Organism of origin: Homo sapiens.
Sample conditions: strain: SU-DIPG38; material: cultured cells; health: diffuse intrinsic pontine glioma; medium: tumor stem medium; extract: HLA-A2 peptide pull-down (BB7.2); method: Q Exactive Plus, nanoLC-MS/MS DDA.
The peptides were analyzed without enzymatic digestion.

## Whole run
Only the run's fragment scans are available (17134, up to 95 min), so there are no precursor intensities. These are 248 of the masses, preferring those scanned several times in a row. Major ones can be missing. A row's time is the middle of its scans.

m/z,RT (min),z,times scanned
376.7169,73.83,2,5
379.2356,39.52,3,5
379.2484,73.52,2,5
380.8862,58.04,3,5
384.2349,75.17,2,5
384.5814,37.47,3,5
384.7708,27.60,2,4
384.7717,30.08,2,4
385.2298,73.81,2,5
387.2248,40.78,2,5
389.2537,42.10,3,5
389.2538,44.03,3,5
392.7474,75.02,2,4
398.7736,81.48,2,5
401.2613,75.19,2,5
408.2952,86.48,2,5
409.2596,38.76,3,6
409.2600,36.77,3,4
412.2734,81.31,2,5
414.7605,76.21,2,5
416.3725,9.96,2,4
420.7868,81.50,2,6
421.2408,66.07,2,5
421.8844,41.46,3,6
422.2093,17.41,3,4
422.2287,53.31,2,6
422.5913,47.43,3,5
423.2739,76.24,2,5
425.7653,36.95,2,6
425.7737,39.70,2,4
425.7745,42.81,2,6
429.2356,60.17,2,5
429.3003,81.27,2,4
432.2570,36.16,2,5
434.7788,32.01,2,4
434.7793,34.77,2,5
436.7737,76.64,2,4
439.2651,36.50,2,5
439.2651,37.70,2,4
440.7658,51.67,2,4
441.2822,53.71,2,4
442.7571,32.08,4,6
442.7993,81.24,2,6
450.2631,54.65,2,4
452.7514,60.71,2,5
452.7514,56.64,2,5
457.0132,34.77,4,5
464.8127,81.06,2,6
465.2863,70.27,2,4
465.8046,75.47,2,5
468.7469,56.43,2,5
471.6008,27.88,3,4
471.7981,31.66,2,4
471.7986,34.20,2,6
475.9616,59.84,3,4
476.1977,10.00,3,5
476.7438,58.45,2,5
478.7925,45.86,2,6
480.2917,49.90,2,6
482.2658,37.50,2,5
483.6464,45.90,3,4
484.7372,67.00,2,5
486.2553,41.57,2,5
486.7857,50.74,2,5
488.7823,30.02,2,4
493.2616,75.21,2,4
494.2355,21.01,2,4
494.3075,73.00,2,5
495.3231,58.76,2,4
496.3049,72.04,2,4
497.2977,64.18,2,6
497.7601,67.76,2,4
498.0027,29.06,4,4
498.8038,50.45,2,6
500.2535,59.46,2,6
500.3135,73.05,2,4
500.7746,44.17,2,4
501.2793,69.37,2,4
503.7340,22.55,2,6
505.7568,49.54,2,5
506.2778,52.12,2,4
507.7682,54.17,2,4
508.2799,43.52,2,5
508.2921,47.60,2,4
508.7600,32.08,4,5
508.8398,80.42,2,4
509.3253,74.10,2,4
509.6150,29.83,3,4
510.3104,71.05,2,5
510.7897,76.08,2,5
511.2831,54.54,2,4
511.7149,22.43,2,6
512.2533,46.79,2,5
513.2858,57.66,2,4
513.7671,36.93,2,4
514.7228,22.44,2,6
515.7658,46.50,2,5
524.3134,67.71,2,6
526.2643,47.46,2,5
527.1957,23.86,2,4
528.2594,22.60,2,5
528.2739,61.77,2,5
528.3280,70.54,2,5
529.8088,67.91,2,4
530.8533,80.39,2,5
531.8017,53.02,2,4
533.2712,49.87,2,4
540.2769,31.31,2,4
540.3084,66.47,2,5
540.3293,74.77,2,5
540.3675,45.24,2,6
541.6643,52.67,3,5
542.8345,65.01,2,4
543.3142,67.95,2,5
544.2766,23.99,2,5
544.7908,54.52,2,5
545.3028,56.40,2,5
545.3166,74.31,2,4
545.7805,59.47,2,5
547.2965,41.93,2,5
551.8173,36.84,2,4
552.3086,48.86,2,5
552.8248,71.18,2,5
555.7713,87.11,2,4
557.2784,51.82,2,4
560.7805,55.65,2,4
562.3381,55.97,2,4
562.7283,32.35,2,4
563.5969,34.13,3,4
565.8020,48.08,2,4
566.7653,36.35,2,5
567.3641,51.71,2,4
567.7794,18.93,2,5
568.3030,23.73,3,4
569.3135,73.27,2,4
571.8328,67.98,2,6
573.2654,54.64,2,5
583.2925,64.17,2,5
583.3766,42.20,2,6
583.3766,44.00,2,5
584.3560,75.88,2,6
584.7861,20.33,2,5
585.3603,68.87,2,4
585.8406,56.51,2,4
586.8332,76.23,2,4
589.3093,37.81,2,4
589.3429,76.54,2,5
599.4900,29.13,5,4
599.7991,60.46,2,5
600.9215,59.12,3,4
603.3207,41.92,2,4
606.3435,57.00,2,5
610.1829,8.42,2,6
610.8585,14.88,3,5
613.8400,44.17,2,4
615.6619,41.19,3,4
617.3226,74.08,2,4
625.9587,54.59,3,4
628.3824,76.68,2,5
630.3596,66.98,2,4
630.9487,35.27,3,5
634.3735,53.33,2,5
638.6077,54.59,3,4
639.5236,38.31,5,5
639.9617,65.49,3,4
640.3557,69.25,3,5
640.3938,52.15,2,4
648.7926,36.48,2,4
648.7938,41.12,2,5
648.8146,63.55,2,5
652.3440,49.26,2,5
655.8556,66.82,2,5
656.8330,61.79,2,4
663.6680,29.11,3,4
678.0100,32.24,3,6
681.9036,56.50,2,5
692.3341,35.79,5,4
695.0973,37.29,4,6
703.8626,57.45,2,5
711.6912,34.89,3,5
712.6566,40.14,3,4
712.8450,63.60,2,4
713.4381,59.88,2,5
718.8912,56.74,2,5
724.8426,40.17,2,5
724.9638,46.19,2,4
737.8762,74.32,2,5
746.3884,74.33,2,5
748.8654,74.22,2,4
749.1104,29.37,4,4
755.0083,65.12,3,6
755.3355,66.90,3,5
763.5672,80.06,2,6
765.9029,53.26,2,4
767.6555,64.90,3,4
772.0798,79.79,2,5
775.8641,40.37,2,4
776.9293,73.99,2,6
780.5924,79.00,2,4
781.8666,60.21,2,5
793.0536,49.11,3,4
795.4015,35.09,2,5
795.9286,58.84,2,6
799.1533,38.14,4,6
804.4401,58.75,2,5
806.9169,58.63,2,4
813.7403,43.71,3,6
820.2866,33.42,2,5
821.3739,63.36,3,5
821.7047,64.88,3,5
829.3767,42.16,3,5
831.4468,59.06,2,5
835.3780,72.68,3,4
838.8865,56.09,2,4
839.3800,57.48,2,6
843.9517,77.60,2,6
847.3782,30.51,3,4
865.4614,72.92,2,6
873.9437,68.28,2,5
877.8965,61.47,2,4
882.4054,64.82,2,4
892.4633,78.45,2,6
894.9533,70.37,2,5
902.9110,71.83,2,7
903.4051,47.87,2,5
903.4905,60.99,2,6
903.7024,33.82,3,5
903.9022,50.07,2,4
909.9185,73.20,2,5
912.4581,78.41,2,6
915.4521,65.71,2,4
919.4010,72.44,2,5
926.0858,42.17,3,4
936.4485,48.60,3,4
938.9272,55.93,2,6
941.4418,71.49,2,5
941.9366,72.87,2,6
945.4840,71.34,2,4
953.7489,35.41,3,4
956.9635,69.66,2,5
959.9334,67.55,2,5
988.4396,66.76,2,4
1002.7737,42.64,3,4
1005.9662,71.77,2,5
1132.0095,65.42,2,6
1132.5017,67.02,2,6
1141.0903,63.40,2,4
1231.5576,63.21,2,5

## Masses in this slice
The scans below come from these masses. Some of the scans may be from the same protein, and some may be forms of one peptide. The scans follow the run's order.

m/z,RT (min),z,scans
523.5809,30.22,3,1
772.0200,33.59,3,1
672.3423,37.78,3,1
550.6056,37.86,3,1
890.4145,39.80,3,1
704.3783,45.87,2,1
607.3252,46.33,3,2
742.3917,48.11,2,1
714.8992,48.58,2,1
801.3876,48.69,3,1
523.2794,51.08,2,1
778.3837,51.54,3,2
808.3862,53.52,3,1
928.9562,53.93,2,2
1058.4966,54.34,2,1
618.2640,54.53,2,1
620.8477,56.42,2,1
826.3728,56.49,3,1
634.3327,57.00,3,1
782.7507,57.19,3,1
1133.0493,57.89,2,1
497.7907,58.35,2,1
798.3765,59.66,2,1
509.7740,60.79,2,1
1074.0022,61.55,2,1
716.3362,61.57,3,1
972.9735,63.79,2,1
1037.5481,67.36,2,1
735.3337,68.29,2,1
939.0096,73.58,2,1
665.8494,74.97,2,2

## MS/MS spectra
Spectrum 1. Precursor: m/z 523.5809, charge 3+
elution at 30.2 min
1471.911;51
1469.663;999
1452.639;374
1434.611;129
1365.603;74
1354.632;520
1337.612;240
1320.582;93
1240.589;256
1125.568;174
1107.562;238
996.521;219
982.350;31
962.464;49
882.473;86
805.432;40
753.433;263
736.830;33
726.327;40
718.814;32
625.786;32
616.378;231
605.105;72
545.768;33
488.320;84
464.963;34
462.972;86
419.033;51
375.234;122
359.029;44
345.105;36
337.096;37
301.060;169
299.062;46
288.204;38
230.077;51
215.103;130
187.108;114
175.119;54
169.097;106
Interpretation: no peptide assigned

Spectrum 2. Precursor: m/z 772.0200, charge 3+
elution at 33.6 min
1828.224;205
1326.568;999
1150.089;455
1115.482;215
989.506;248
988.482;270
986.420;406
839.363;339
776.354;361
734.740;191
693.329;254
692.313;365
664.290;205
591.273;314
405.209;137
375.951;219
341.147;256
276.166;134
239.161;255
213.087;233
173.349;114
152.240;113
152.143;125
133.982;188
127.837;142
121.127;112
Interpretation: LVNKESSETPDQFM(+15.99)TADETR (prob. 90%)
Labelled peaks:
213.087 internal PD
276.166 y2
341.147 internal PDQ
405.209 y3
591.273 y5
692.313 y6
839.363 y7
986.420 y8
988.482 b9
1326.568 y11

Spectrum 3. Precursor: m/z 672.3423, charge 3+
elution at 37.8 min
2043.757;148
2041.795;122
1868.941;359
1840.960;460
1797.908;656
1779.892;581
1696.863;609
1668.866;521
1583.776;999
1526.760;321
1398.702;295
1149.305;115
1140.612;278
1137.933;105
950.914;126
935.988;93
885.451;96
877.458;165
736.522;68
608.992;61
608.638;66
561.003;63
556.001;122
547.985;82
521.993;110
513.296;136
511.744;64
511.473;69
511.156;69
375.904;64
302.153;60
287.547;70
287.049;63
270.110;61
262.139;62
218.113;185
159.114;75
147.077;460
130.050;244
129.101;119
Interpretation: LRRVLSGQDDEEQGLTAQ (prob. 90%)
Labelled peaks:
130.050 y1-NH3
147.077 y1
218.113 y2
513.296 b9++
1140.612 b10
1398.702 b12
1526.760 b13
1583.776 b14
1668.866 a15
1696.863 b15
1779.892 b16-H2O
1797.908 b16
1840.960 a17
1868.941 b17

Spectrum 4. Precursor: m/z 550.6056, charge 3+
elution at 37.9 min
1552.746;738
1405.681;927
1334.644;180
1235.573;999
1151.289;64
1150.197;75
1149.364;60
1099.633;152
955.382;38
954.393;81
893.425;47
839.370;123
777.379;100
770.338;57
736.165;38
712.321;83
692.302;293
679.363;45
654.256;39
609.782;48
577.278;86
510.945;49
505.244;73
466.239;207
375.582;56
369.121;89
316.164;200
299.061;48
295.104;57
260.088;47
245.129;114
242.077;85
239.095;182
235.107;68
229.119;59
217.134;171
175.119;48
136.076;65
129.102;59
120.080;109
Interpretation: PFAVPEGRSQDARGY (prob. 90%)
Labelled peaks:
120.080 F immonium
136.076 Y immonium
217.134 a2
245.129 b2
316.164 b3
466.239 y4
505.244 y9++
609.782 y11-NH3++
692.302 y6-NH3
1235.573 y11
1334.644 y12
1405.681 y13
1552.746 y14

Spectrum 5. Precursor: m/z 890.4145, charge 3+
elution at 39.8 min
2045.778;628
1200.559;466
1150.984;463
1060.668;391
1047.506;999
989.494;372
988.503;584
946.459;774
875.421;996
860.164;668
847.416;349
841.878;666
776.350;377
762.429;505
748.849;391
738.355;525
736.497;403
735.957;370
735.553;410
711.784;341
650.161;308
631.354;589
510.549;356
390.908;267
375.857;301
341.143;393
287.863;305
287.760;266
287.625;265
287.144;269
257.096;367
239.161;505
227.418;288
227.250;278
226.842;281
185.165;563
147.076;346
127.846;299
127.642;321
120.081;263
Compared with scan 2, the neutral mass is about 355.18 Da heavier. The peaks in common include that scan's b9. Moved by the same mass: scan 2's y2 to 631.354 (y5 here), y5 to 946.459 (y8 here), y6 to 1047.506 (y9 here).
Interpretation: LVNKESSETPDQFM(+15.99)TADETRNLQ (prob. 90%)
Labelled peaks:
120.081 F immonium
147.076 y1
185.165 a2
341.143 internal PDQ
631.354 y5
738.355 b13++
875.421 y7
946.459 y8
988.503 b9
1047.506 y9

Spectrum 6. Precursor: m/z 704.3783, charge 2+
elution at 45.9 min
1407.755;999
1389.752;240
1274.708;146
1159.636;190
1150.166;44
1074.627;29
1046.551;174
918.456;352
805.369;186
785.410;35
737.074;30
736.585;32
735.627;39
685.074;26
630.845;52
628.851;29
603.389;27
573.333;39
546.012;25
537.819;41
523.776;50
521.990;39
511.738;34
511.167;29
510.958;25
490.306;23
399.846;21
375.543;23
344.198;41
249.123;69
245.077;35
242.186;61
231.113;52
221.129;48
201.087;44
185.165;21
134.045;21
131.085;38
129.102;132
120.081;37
Interpretation: FTLKISRVEAED (prob. 99%)
Labelled peaks:
120.081 F immonium
134.045 y1
201.087 internal EA
221.129 a2
231.113 b2-H2O
242.186 internal LK
245.077 y2-H2O
249.123 b2
344.198 b3-H2O
490.306 b4
523.776 y9++
537.819 b9++
573.333 b10++
603.389 b5
628.851 b11-H2O++
630.845 y11++
805.369 y7
918.456 y8
1046.551 y9
1074.627 b9
1159.636 y10
1274.708 b11
1407.755 p

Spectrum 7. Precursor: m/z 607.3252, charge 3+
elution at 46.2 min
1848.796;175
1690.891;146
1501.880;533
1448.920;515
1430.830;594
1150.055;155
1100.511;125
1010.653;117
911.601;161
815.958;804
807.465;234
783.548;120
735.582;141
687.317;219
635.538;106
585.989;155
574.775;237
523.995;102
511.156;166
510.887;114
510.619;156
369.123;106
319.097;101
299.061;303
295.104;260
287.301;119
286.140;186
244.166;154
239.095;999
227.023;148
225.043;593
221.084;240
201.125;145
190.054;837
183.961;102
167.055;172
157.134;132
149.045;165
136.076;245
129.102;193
Interpretation: (+42.01)-M(+15.99)EAYEQVQKGPLKLK (prob. 90%)
Labelled peaks:
129.102 y1-H2O
136.076 Y immonium
190.054 b1
319.097 b2
585.989 p-CH4SO+++
783.548 y7
815.958 y14++
911.601 y8
1010.653 y9
1430.830 y12
1501.880 y13

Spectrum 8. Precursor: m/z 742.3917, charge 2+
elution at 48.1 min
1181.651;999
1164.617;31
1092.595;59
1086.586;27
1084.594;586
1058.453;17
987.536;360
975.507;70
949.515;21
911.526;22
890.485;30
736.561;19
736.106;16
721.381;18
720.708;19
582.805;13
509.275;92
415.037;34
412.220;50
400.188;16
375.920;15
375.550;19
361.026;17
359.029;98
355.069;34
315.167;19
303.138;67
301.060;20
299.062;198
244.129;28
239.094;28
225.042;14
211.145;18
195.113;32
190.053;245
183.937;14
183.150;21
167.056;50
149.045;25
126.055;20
Interpretation: (+42.01)-M(+15.99)LPPPPRQPPPQA (prob. 99%)
Labelled peaks:
183.150 internal LP-CO
190.053 b1
195.113 internal PP
211.145 internal LP
303.138 b2
315.167 y3
400.188 b3
412.220 y4
509.275 y5
890.485 y8
975.507 b8
987.536 y9
1084.594 y10
1164.617 y11-NH3
1181.651 y11

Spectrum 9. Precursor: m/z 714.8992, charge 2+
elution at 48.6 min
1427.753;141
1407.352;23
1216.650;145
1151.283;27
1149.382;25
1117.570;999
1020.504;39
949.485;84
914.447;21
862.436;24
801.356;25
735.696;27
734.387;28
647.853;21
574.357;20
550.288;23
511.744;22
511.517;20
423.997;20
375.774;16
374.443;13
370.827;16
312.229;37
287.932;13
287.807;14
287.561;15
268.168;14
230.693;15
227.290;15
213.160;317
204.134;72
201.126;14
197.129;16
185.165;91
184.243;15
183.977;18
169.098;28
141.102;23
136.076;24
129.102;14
Interpretation: LVVPASQCGSLIGKG (prob. 99%)
Labelled peaks:
141.102 internal PA-CO
169.098 internal PA
185.165 a2
197.129 internal VP
204.134 y2
213.160 b2
268.168 internal VPA
312.229 b3
550.288 y12-H2O++
574.357 y6
734.387 y8
949.485 y10
1117.570 y12

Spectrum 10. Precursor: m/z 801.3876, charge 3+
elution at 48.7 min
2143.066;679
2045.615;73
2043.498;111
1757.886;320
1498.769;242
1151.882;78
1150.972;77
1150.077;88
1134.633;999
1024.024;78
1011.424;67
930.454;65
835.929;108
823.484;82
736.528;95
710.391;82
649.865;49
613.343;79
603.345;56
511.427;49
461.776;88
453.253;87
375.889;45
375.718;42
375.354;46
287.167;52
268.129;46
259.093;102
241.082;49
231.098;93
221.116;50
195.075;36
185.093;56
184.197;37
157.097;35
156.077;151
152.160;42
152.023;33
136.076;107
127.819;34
Interpretation: EEPSTTSTASNYPDVLTRPSLH (prob. 99%)
Labelled peaks:
136.076 Y immonium
156.077 y1
157.097 internal PS-CO
185.093 internal PS
231.098 a2
241.082 b2-H2O
259.093 b2
453.253 y4
461.776 y8++
710.391 y6
823.484 y7
835.929 y15++
1024.024 y19++
1134.633 y10
1498.769 y13
1757.886 y16

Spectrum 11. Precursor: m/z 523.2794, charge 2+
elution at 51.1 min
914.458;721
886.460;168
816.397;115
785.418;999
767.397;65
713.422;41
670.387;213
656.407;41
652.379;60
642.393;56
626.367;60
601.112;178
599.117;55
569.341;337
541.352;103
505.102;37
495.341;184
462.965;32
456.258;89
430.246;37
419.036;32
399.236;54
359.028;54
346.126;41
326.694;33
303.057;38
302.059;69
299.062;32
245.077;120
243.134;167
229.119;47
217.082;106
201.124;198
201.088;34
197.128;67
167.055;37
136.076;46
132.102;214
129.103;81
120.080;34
Interpretation: RLEGLTDEI (prob. 99%)
Labelled peaks:
132.102 y1
217.082 internal TD
243.134 y2-H2O
245.077 internal DE
326.694 b6-H2O++
346.126 internal TDE
399.236 b3
456.258 b4
569.341 b5
642.393 a6
652.379 b6-H2O
670.387 b6
785.418 b7
886.460 a8
914.458 b8

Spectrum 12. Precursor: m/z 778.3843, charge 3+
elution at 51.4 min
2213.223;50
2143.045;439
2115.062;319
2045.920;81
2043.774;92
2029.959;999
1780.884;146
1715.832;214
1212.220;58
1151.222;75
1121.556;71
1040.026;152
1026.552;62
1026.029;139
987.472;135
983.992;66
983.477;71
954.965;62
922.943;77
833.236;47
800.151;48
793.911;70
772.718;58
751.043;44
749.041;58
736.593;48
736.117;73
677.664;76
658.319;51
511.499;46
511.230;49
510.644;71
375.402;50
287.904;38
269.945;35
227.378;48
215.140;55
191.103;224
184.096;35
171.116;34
Interpretation: (+42.01)-M(+15.99)EKLRRVLSGQDDEEQGLTA (prob. 90%)
Labelled peaks:
191.103 y2
215.140 internal LT
922.943 b15++
1715.832 b14
1780.884 b15-CH4SO
2029.959 b17
2115.062 a18
2143.045 b18

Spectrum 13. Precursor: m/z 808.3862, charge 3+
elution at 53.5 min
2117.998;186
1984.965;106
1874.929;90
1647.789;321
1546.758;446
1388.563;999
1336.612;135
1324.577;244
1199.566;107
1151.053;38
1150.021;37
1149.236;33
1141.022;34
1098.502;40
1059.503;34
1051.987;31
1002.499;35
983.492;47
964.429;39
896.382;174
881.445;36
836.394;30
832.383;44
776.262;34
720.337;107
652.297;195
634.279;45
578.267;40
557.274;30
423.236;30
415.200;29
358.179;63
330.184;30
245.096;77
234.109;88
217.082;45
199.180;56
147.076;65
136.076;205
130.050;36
Interpretation: AAYDQNITPLHTDFSGSSTERI (prob. 90%)
Labelled peaks:
136.076 Y immonium
983.492 y9
1059.503 y19++
1098.502 y10
1141.022 y20++
1199.566 y11
1336.612 y12
1546.758 y14
1647.789 y15
1874.929 y17
1984.965 y18-H2O
2117.998 y19

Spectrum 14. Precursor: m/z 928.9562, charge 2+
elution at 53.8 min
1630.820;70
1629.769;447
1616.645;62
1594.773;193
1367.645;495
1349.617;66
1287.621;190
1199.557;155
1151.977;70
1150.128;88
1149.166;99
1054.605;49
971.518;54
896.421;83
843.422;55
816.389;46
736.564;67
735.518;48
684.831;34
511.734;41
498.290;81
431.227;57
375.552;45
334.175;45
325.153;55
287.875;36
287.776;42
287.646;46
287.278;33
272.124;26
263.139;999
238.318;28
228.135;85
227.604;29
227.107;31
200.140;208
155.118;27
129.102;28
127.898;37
Interpretation: NLPSSAGSGDKPLSDPAPF (prob. 90%)
Labelled peaks:
200.140 a2
228.135 b2
263.139 y2
272.124 internal PSS
334.175 y3
431.227 y4
843.422 y8
971.518 y9
1287.621 y13
1594.773 b17
1629.769 y17

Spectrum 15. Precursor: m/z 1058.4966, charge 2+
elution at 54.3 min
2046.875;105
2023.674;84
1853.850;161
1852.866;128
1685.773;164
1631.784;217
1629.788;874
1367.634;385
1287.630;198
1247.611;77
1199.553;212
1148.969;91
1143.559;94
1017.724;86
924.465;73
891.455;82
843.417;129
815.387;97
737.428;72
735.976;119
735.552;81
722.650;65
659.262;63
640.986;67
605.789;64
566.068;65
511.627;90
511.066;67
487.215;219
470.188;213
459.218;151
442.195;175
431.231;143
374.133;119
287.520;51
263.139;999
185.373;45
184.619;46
Compared with scan 14, the neutral mass is about 259.08 Da heavier. Shared peaks include that scan's y2, y4, y8, y13 and y17. Moved by the same mass: that scan's b2 to 487.215 (b5 here), b17 to 1853.850 (b20 here).
Interpretation: GSDNLPSSAGSGDKPLSDPAPF (prob. 90%)
Labelled peaks:
263.139 y2
374.133 b4
431.231 y4
459.218 a5
470.188 b5-NH3
487.215 b5
815.387 y17++
843.417 y8
1143.559 y11
1287.630 y13
1629.788 y17
1685.773 b18
1853.850 b20

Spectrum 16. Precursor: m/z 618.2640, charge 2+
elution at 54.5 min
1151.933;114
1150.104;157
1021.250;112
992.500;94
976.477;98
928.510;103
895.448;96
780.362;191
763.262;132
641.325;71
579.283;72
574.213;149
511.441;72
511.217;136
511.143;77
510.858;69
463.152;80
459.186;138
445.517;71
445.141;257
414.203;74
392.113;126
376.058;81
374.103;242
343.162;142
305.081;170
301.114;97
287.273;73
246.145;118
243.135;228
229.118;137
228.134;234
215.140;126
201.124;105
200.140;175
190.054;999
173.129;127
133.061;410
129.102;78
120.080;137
Interpretation: (+42.01)-M(+15.99)DSAGQDINLN (prob. 99%)
Labelled peaks:
133.061 y1
190.054 b1
228.134 y2-H2O
229.118 y2-NH3
246.145 y2
301.114 internal GQD
305.081 b2
343.162 y3-NH3
374.103 b3-H2O
392.113 b3
445.141 b4-H2O
463.152 b4
763.262 b7

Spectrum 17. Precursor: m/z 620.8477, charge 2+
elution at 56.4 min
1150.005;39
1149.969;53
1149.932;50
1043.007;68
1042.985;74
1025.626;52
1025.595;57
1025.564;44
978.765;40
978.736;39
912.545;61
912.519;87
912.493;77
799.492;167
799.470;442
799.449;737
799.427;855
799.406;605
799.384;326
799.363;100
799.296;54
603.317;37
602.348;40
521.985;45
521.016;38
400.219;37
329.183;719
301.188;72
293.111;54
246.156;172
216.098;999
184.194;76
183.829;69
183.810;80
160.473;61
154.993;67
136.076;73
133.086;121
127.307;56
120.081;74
Interpretation: TNIIPVLEDAR (prob. 45%) or TNIIPVIEDAR (prob. 45%)
These differ only by I and L, which have the same mass.
Labelled peaks (best match):
216.098 b2
246.156 y2
301.188 a3
329.183 b3
400.219 y7++
603.317 y5
799.427 y7
912.519 y8
1025.595 y9

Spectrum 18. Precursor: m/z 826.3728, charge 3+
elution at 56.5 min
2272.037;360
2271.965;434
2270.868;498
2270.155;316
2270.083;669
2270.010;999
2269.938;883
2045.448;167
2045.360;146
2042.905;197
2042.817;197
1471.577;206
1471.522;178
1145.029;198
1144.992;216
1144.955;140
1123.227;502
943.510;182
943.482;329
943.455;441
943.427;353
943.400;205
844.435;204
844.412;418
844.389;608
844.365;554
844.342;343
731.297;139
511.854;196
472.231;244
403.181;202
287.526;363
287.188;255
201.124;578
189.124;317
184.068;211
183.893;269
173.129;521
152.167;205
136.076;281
Interpretation: SGREDDAIVLDDATSFNHEESLG (prob. 60%)
Labelled peaks:
189.124 y2
472.231 b9++
731.297 b7
844.389 b8
943.455 b9
1144.992 b21++
2271.965 b21-NH3

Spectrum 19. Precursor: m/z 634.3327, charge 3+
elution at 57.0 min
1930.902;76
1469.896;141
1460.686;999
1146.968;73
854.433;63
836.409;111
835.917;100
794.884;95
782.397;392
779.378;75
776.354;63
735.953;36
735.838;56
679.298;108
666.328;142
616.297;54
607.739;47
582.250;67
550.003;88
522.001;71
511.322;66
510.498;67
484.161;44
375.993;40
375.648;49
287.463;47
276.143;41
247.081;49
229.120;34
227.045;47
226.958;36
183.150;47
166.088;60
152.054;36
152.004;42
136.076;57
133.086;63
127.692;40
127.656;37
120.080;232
Interpretation: M(+15.99)IRDHLPPPEEEPLVL (prob. 90%)
Labelled peaks:
666.328 b11++
679.298 internal PPPEEE
779.378 b13++
782.397 b6
835.917 b14++
1460.686 b12

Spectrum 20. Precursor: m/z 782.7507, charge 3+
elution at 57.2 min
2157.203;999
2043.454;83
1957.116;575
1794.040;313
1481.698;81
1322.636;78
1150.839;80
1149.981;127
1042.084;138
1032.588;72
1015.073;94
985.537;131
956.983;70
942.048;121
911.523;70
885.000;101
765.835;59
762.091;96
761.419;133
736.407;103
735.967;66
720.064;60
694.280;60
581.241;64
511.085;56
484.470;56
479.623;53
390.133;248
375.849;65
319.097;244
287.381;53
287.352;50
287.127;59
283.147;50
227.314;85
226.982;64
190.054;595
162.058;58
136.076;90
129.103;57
Against scan 7, the neutral mass is about 526.28 Da heavier. The peaks in common include that scan's b1 and b2. Shifted by that mass: scan 7's y12 to 1957.116 (y18 here).
Interpretation: (+42.01)-M(+15.99)EAYEQVQKGPLKLKGVAELG (prob. 60%)
Labelled peaks:
136.076 Y immonium
162.058 a1
190.054 b1
319.097 b2
390.133 b3
761.419 p-CH4SO+++
1794.040 y17
1957.116 y18
2157.203 y20

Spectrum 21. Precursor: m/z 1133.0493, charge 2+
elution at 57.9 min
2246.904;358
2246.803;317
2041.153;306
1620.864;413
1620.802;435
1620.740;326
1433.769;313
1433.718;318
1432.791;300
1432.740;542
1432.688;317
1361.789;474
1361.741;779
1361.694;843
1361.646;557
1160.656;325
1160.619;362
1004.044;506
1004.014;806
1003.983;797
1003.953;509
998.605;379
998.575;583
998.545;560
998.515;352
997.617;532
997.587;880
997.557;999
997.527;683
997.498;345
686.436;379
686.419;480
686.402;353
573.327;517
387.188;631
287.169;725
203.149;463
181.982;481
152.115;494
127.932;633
Compared with scan 10, this peptide measures about 137.06 Da lighter. Moved by the same mass: scan 10's y6 to 573.327 (y5 here), y7 to 686.419 (y6 here), y10 to 997.557 (y9 here), y13 to 1361.694 (y12 here), y16 to 1620.802 (y15 here).
Interpretation: EEPSTTSTASNYPDVLTRPSL (prob. 90%)
Labelled peaks:
573.327 y5
686.419 y6
997.557 y9
1004.014 y19++
1160.619 y10
1361.694 y12
1432.740 y13
1620.802 y15

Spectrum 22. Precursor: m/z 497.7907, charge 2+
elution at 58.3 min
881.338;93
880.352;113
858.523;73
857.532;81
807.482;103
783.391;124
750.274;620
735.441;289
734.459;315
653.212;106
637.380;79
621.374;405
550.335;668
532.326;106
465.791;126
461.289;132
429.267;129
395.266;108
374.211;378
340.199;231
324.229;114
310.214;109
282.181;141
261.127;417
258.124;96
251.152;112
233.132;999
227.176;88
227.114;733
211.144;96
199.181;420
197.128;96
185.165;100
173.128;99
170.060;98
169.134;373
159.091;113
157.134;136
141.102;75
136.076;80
Interpretation: M(+15.99)LLAPIIHA (prob. 99%)
Labelled peaks:
197.128 b2-CH4SO
199.181 internal LL-CO
211.144 internal PI
227.114 y2
227.176 internal LL
233.132 a2
251.152 internal IH
261.127 b2
282.181 internal LAP
310.214 b3-CH4SO
324.229 internal PII
340.199 y3
374.211 b3
395.266 internal LLAP
461.289 internal PIIH
465.791 p-CH4SO++
550.335 y5
621.374 y6
637.380 b6-H2O
734.459 y7

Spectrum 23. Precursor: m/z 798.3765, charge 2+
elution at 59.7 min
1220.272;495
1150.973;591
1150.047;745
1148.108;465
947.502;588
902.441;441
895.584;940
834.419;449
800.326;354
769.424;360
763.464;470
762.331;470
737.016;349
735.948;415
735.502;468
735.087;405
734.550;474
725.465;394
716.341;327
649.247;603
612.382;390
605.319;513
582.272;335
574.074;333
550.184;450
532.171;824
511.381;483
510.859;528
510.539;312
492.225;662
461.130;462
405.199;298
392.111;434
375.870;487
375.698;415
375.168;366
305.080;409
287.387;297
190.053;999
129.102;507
Interpretation: (+42.01)-M(+15.99)DSSAVITQISKEE (prob. 99%)
Labelled peaks:
190.053 b1
305.080 b2
392.111 b3
405.199 y3
461.130 b4-H2O
492.225 y4
532.171 b5-H2O
550.184 b5
605.319 y5
649.247 b6
716.341 y6-NH3
762.331 b7
834.419 y7
947.502 y8

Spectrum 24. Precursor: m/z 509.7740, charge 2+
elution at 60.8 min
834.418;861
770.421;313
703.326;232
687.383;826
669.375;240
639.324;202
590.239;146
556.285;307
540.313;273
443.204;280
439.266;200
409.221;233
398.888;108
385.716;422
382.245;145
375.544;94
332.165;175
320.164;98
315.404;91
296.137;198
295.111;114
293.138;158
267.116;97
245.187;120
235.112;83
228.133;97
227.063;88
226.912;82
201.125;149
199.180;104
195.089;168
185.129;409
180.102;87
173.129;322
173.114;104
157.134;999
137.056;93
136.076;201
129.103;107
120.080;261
Interpretation: ALM(+15.99)FTGHLL (prob. 99%)
Labelled peaks:
120.080 F immonium
157.134 a2
185.129 b2
195.089 internal GH
245.187 y2
267.116 internal M(+15.99)F-CO
295.111 internal M(+15.99)F
296.137 internal TGH
332.165 b3
382.245 y3
409.221 internal TGHL
439.266 y4
443.204 internal FTGH
540.313 y5
669.375 y6-H2O
687.383 y6
770.421 y7-CH4SO
834.418 y7

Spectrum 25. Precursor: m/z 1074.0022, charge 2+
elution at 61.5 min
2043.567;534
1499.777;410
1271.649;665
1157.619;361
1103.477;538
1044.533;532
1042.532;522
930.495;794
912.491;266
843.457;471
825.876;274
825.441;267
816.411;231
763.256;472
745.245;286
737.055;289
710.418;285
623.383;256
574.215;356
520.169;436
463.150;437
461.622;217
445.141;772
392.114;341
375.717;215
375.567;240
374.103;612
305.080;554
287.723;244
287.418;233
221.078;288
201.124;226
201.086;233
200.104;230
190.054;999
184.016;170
Relative to scan 16, this peptide measures about 911.48 Da heavier. The peaks in common include that scan's b1, b2, b3, b4 and b7. Shifted by that mass: scan 16's y1 to 1044.533 (y10 here), y2 to 1157.619 (y11 here).
Interpretation: (+42.01)-M(+15.99)DSAGQDINLNSPNKGLLSD (prob. 99%)
Labelled peaks:
190.054 b1
201.124 internal LS
221.078 y2
305.080 b2
374.103 b3-H2O
392.114 b3
445.141 b4-H2O
463.150 b4
520.169 b5
745.245 b7-H2O
763.256 b7
825.441 y8-H2O
843.457 y8
912.491 y9-H2O
930.495 y9
1044.533 y10
1103.477 b10
1157.619 y11
1271.649 y12
1499.777 y14

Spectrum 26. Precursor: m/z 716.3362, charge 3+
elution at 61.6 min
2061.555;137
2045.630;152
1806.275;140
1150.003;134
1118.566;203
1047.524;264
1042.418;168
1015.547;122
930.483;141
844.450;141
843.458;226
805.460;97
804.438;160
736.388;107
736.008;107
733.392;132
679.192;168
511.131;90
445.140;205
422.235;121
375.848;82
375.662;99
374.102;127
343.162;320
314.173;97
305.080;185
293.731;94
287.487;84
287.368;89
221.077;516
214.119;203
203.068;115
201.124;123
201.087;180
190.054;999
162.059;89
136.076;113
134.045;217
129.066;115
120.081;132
Same neutral mass as scan 25, in a different charge state and at about the same time. Shared peaks include scan 25's b1, b2, y2, y8 and y9.
Interpretation: (+42.01)-M(+15.99)DSAGQDINLNSPNKGLLSD (prob. 90%)
Labelled peaks:
129.066 internal AG
134.045 y1
162.059 a1
190.054 b1
201.124 internal LS
203.068 y2-H2O
221.077 y2
305.080 b2
343.162 internal DIN
374.102 b3-H2O
422.235 y8++
445.140 b4-H2O
843.458 y8
930.483 y9

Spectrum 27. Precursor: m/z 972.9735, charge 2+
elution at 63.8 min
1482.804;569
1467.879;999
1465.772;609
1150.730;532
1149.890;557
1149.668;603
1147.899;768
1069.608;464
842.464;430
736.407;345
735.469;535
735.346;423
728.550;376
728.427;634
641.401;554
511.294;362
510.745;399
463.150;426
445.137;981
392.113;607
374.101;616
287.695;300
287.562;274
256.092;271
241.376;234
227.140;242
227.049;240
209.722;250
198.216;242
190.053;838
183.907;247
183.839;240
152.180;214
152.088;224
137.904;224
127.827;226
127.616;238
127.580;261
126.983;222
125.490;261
Against scan 26, this peptide measures about 202.05 Da lighter. The peaks in common include scan 26's b1. Moved by the same mass: scan 26's y8 to 641.401 (y6 here), y9 to 728.427 (y7 here).
Interpretation: (+42.01)-M(+15.99)DSAGQDINLNSPNKGLL (prob. 90%)
Labelled peaks:
190.053 b1
374.101 b3-H2O
392.113 b3
445.137 b4-H2O
463.150 b4
641.401 y6
728.427 y7
842.464 y8
1069.608 y10
1465.772 y14-NH3
1482.804 y14

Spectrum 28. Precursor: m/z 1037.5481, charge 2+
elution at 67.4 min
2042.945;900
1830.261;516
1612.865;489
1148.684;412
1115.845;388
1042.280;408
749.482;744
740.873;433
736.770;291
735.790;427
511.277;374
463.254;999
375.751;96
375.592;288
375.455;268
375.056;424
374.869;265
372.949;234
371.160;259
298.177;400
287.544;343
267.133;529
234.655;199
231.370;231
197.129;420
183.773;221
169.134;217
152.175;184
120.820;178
Interpretation: no reliable match

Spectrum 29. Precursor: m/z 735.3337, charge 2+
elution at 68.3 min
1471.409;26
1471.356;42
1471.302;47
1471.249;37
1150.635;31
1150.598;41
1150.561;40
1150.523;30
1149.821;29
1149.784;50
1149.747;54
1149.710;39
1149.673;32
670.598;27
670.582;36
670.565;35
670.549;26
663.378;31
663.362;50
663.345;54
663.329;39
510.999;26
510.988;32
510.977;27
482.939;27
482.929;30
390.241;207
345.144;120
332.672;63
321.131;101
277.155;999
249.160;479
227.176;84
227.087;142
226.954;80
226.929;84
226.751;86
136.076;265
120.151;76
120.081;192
Interpretation: not identified

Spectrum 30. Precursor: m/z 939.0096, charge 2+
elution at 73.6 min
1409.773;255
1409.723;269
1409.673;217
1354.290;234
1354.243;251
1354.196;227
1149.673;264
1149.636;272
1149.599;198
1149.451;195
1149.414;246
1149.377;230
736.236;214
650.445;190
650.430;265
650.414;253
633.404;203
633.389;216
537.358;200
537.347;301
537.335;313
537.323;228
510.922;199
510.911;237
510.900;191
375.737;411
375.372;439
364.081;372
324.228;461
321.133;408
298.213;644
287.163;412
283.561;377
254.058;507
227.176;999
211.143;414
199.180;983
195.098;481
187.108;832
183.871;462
Interpretation: unassigned

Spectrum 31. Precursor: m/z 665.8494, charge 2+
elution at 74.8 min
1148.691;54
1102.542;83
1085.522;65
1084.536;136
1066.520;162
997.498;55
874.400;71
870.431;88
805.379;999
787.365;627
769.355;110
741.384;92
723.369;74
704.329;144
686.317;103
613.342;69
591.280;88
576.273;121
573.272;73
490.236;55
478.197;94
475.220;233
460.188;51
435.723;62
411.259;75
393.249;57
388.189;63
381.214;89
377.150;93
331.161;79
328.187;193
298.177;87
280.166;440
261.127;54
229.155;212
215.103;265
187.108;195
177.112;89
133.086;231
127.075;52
Interpretation: DIVM(+15.99)TQTPLSLP (prob. 99%)
Labelled peaks:
229.155 y2
298.177 y3-H2O
328.187 b3
331.161 internal TQT
377.150 internal M(+15.99)TQ
411.259 y4-H2O
475.220 b4
478.197 internal M(+15.99)TQT
576.273 b5
686.317 b6-H2O
704.329 b6
787.365 b7-H2O
805.379 b7
997.498 b9-H2O
1084.536 b10-H2O
1085.522 b10-NH3
1102.542 b10

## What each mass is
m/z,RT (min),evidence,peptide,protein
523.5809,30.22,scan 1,unassigned,-
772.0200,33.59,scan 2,LVNKESSETPDQFM(+15.99)TADETR,CD44
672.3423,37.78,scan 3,LRRVLSGQDDEEQGLTAQ,SFT2D1
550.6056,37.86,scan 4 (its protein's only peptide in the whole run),PFAVPEGRSQDARGY,AGTRAP (rests on one peptide)
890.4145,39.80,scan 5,LVNKESSETPDQFM(+15.99)TADETRNLQ,CD44
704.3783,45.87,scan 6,FTLKISRVEAED,IGKV2-40 (or a close relative)
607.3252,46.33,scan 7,(+42.01)-M(+15.99)EAYEQVQKGPLKLK,FAM32A
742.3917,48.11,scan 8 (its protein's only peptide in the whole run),(+42.01)-M(+15.99)LPPPPRQPPPQA,MARVELD1 (rests on one peptide)
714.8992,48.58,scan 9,LVVPASQCGSLIGKG,PCBP2 (or a close relative)
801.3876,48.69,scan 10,EEPSTTSTASNYPDVLTRPSLH,NUP153
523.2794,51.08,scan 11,RLEGLTDEI,KRT8 (or a close relative)
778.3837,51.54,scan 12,(+42.01)-M(+15.99)EKLRRVLSGQDDEEQGLTA,SFT2D1
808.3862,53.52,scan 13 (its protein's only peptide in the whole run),AAYDQNITPLHTDFSGSSTERI,INTS14 (rests on one peptide)
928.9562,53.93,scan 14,NLPSSAGSGDKPLSDPAPF,TPD52L2
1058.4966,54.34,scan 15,GSDNLPSSAGSGDKPLSDPAPF,TPD52L2
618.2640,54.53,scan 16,(+42.01)-M(+15.99)DSAGQDINLN,TPD52L2
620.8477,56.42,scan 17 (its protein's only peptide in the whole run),TNIIPVLEDAR (I or L uncertain),FBLL1 (or a close relative) (rests on one peptide)
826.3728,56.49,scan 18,SGREDDAIVLDDATSFNHEESLG (uncertain),"ADGRL3, if the peptide is right"
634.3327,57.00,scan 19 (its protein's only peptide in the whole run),M(+15.99)IRDHLPPPEEEPLVL,CYB5R3 (rests on one peptide)
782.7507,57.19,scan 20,(+42.01)-M(+15.99)EAYEQVQKGPLKLKGVAELG (uncertain),"FAM32A, if the peptide is right"
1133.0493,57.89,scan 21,EEPSTTSTASNYPDVLTRPSL,NUP153
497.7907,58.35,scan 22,M(+15.99)LLAPIIHA,ADGRL3
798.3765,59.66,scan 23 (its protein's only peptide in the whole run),(+42.01)-M(+15.99)DSSAVITQISKEE,CTDSP1 (rests on one peptide)
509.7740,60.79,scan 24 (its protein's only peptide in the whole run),ALM(+15.99)FTGHLL,DSEL (rests on one peptide)
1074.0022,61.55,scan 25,(+42.01)-M(+15.99)DSAGQDINLNSPNKGLLSD,TPD52L2
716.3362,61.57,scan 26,(+42.01)-M(+15.99)DSAGQDINLNSPNKGLLSD,TPD52L2
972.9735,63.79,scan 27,(+42.01)-M(+15.99)DSAGQDINLNSPNKGLL,TPD52L2
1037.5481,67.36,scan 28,unassigned,-
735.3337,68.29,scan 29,unassigned,-
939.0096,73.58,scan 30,unassigned,-
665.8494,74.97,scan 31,DIVM(+15.99)TQTPLSLP,IGKV2-40

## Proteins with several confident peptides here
- Scans 2 and 5: 2 peptides of CD44 antigen (CD44, P16070). These scans cover residues 712-734 of its 742 residues.
- Scans 3 and 12: 2 peptides of Vesicle transport protein SFT2A (SFT2D1, Q8WV19). These scans cover residues 1-21 of its 159 residues.
- Scans 6 and 31: 2 peptides of Immunoglobulin kappa variable 2-40 (IGKV2-40, A0A087WW87). These scans cover residues 21-32 and 97-108 of its 121 residues. 1 of the peptides could also come from a close relative.
- Scans 10 and 21: 2 peptides of Nuclear pore complex protein Nup153 (NUP153, P49790). These scans cover residues 111-132 of its 1475 residues.
- Scans 14, 15, 16, 25, 26 and 27: 5 peptides of Tumor protein D54 (TPD52L2, O43399). These scans cover residues 1-20 and 185-206 of its 206 residues.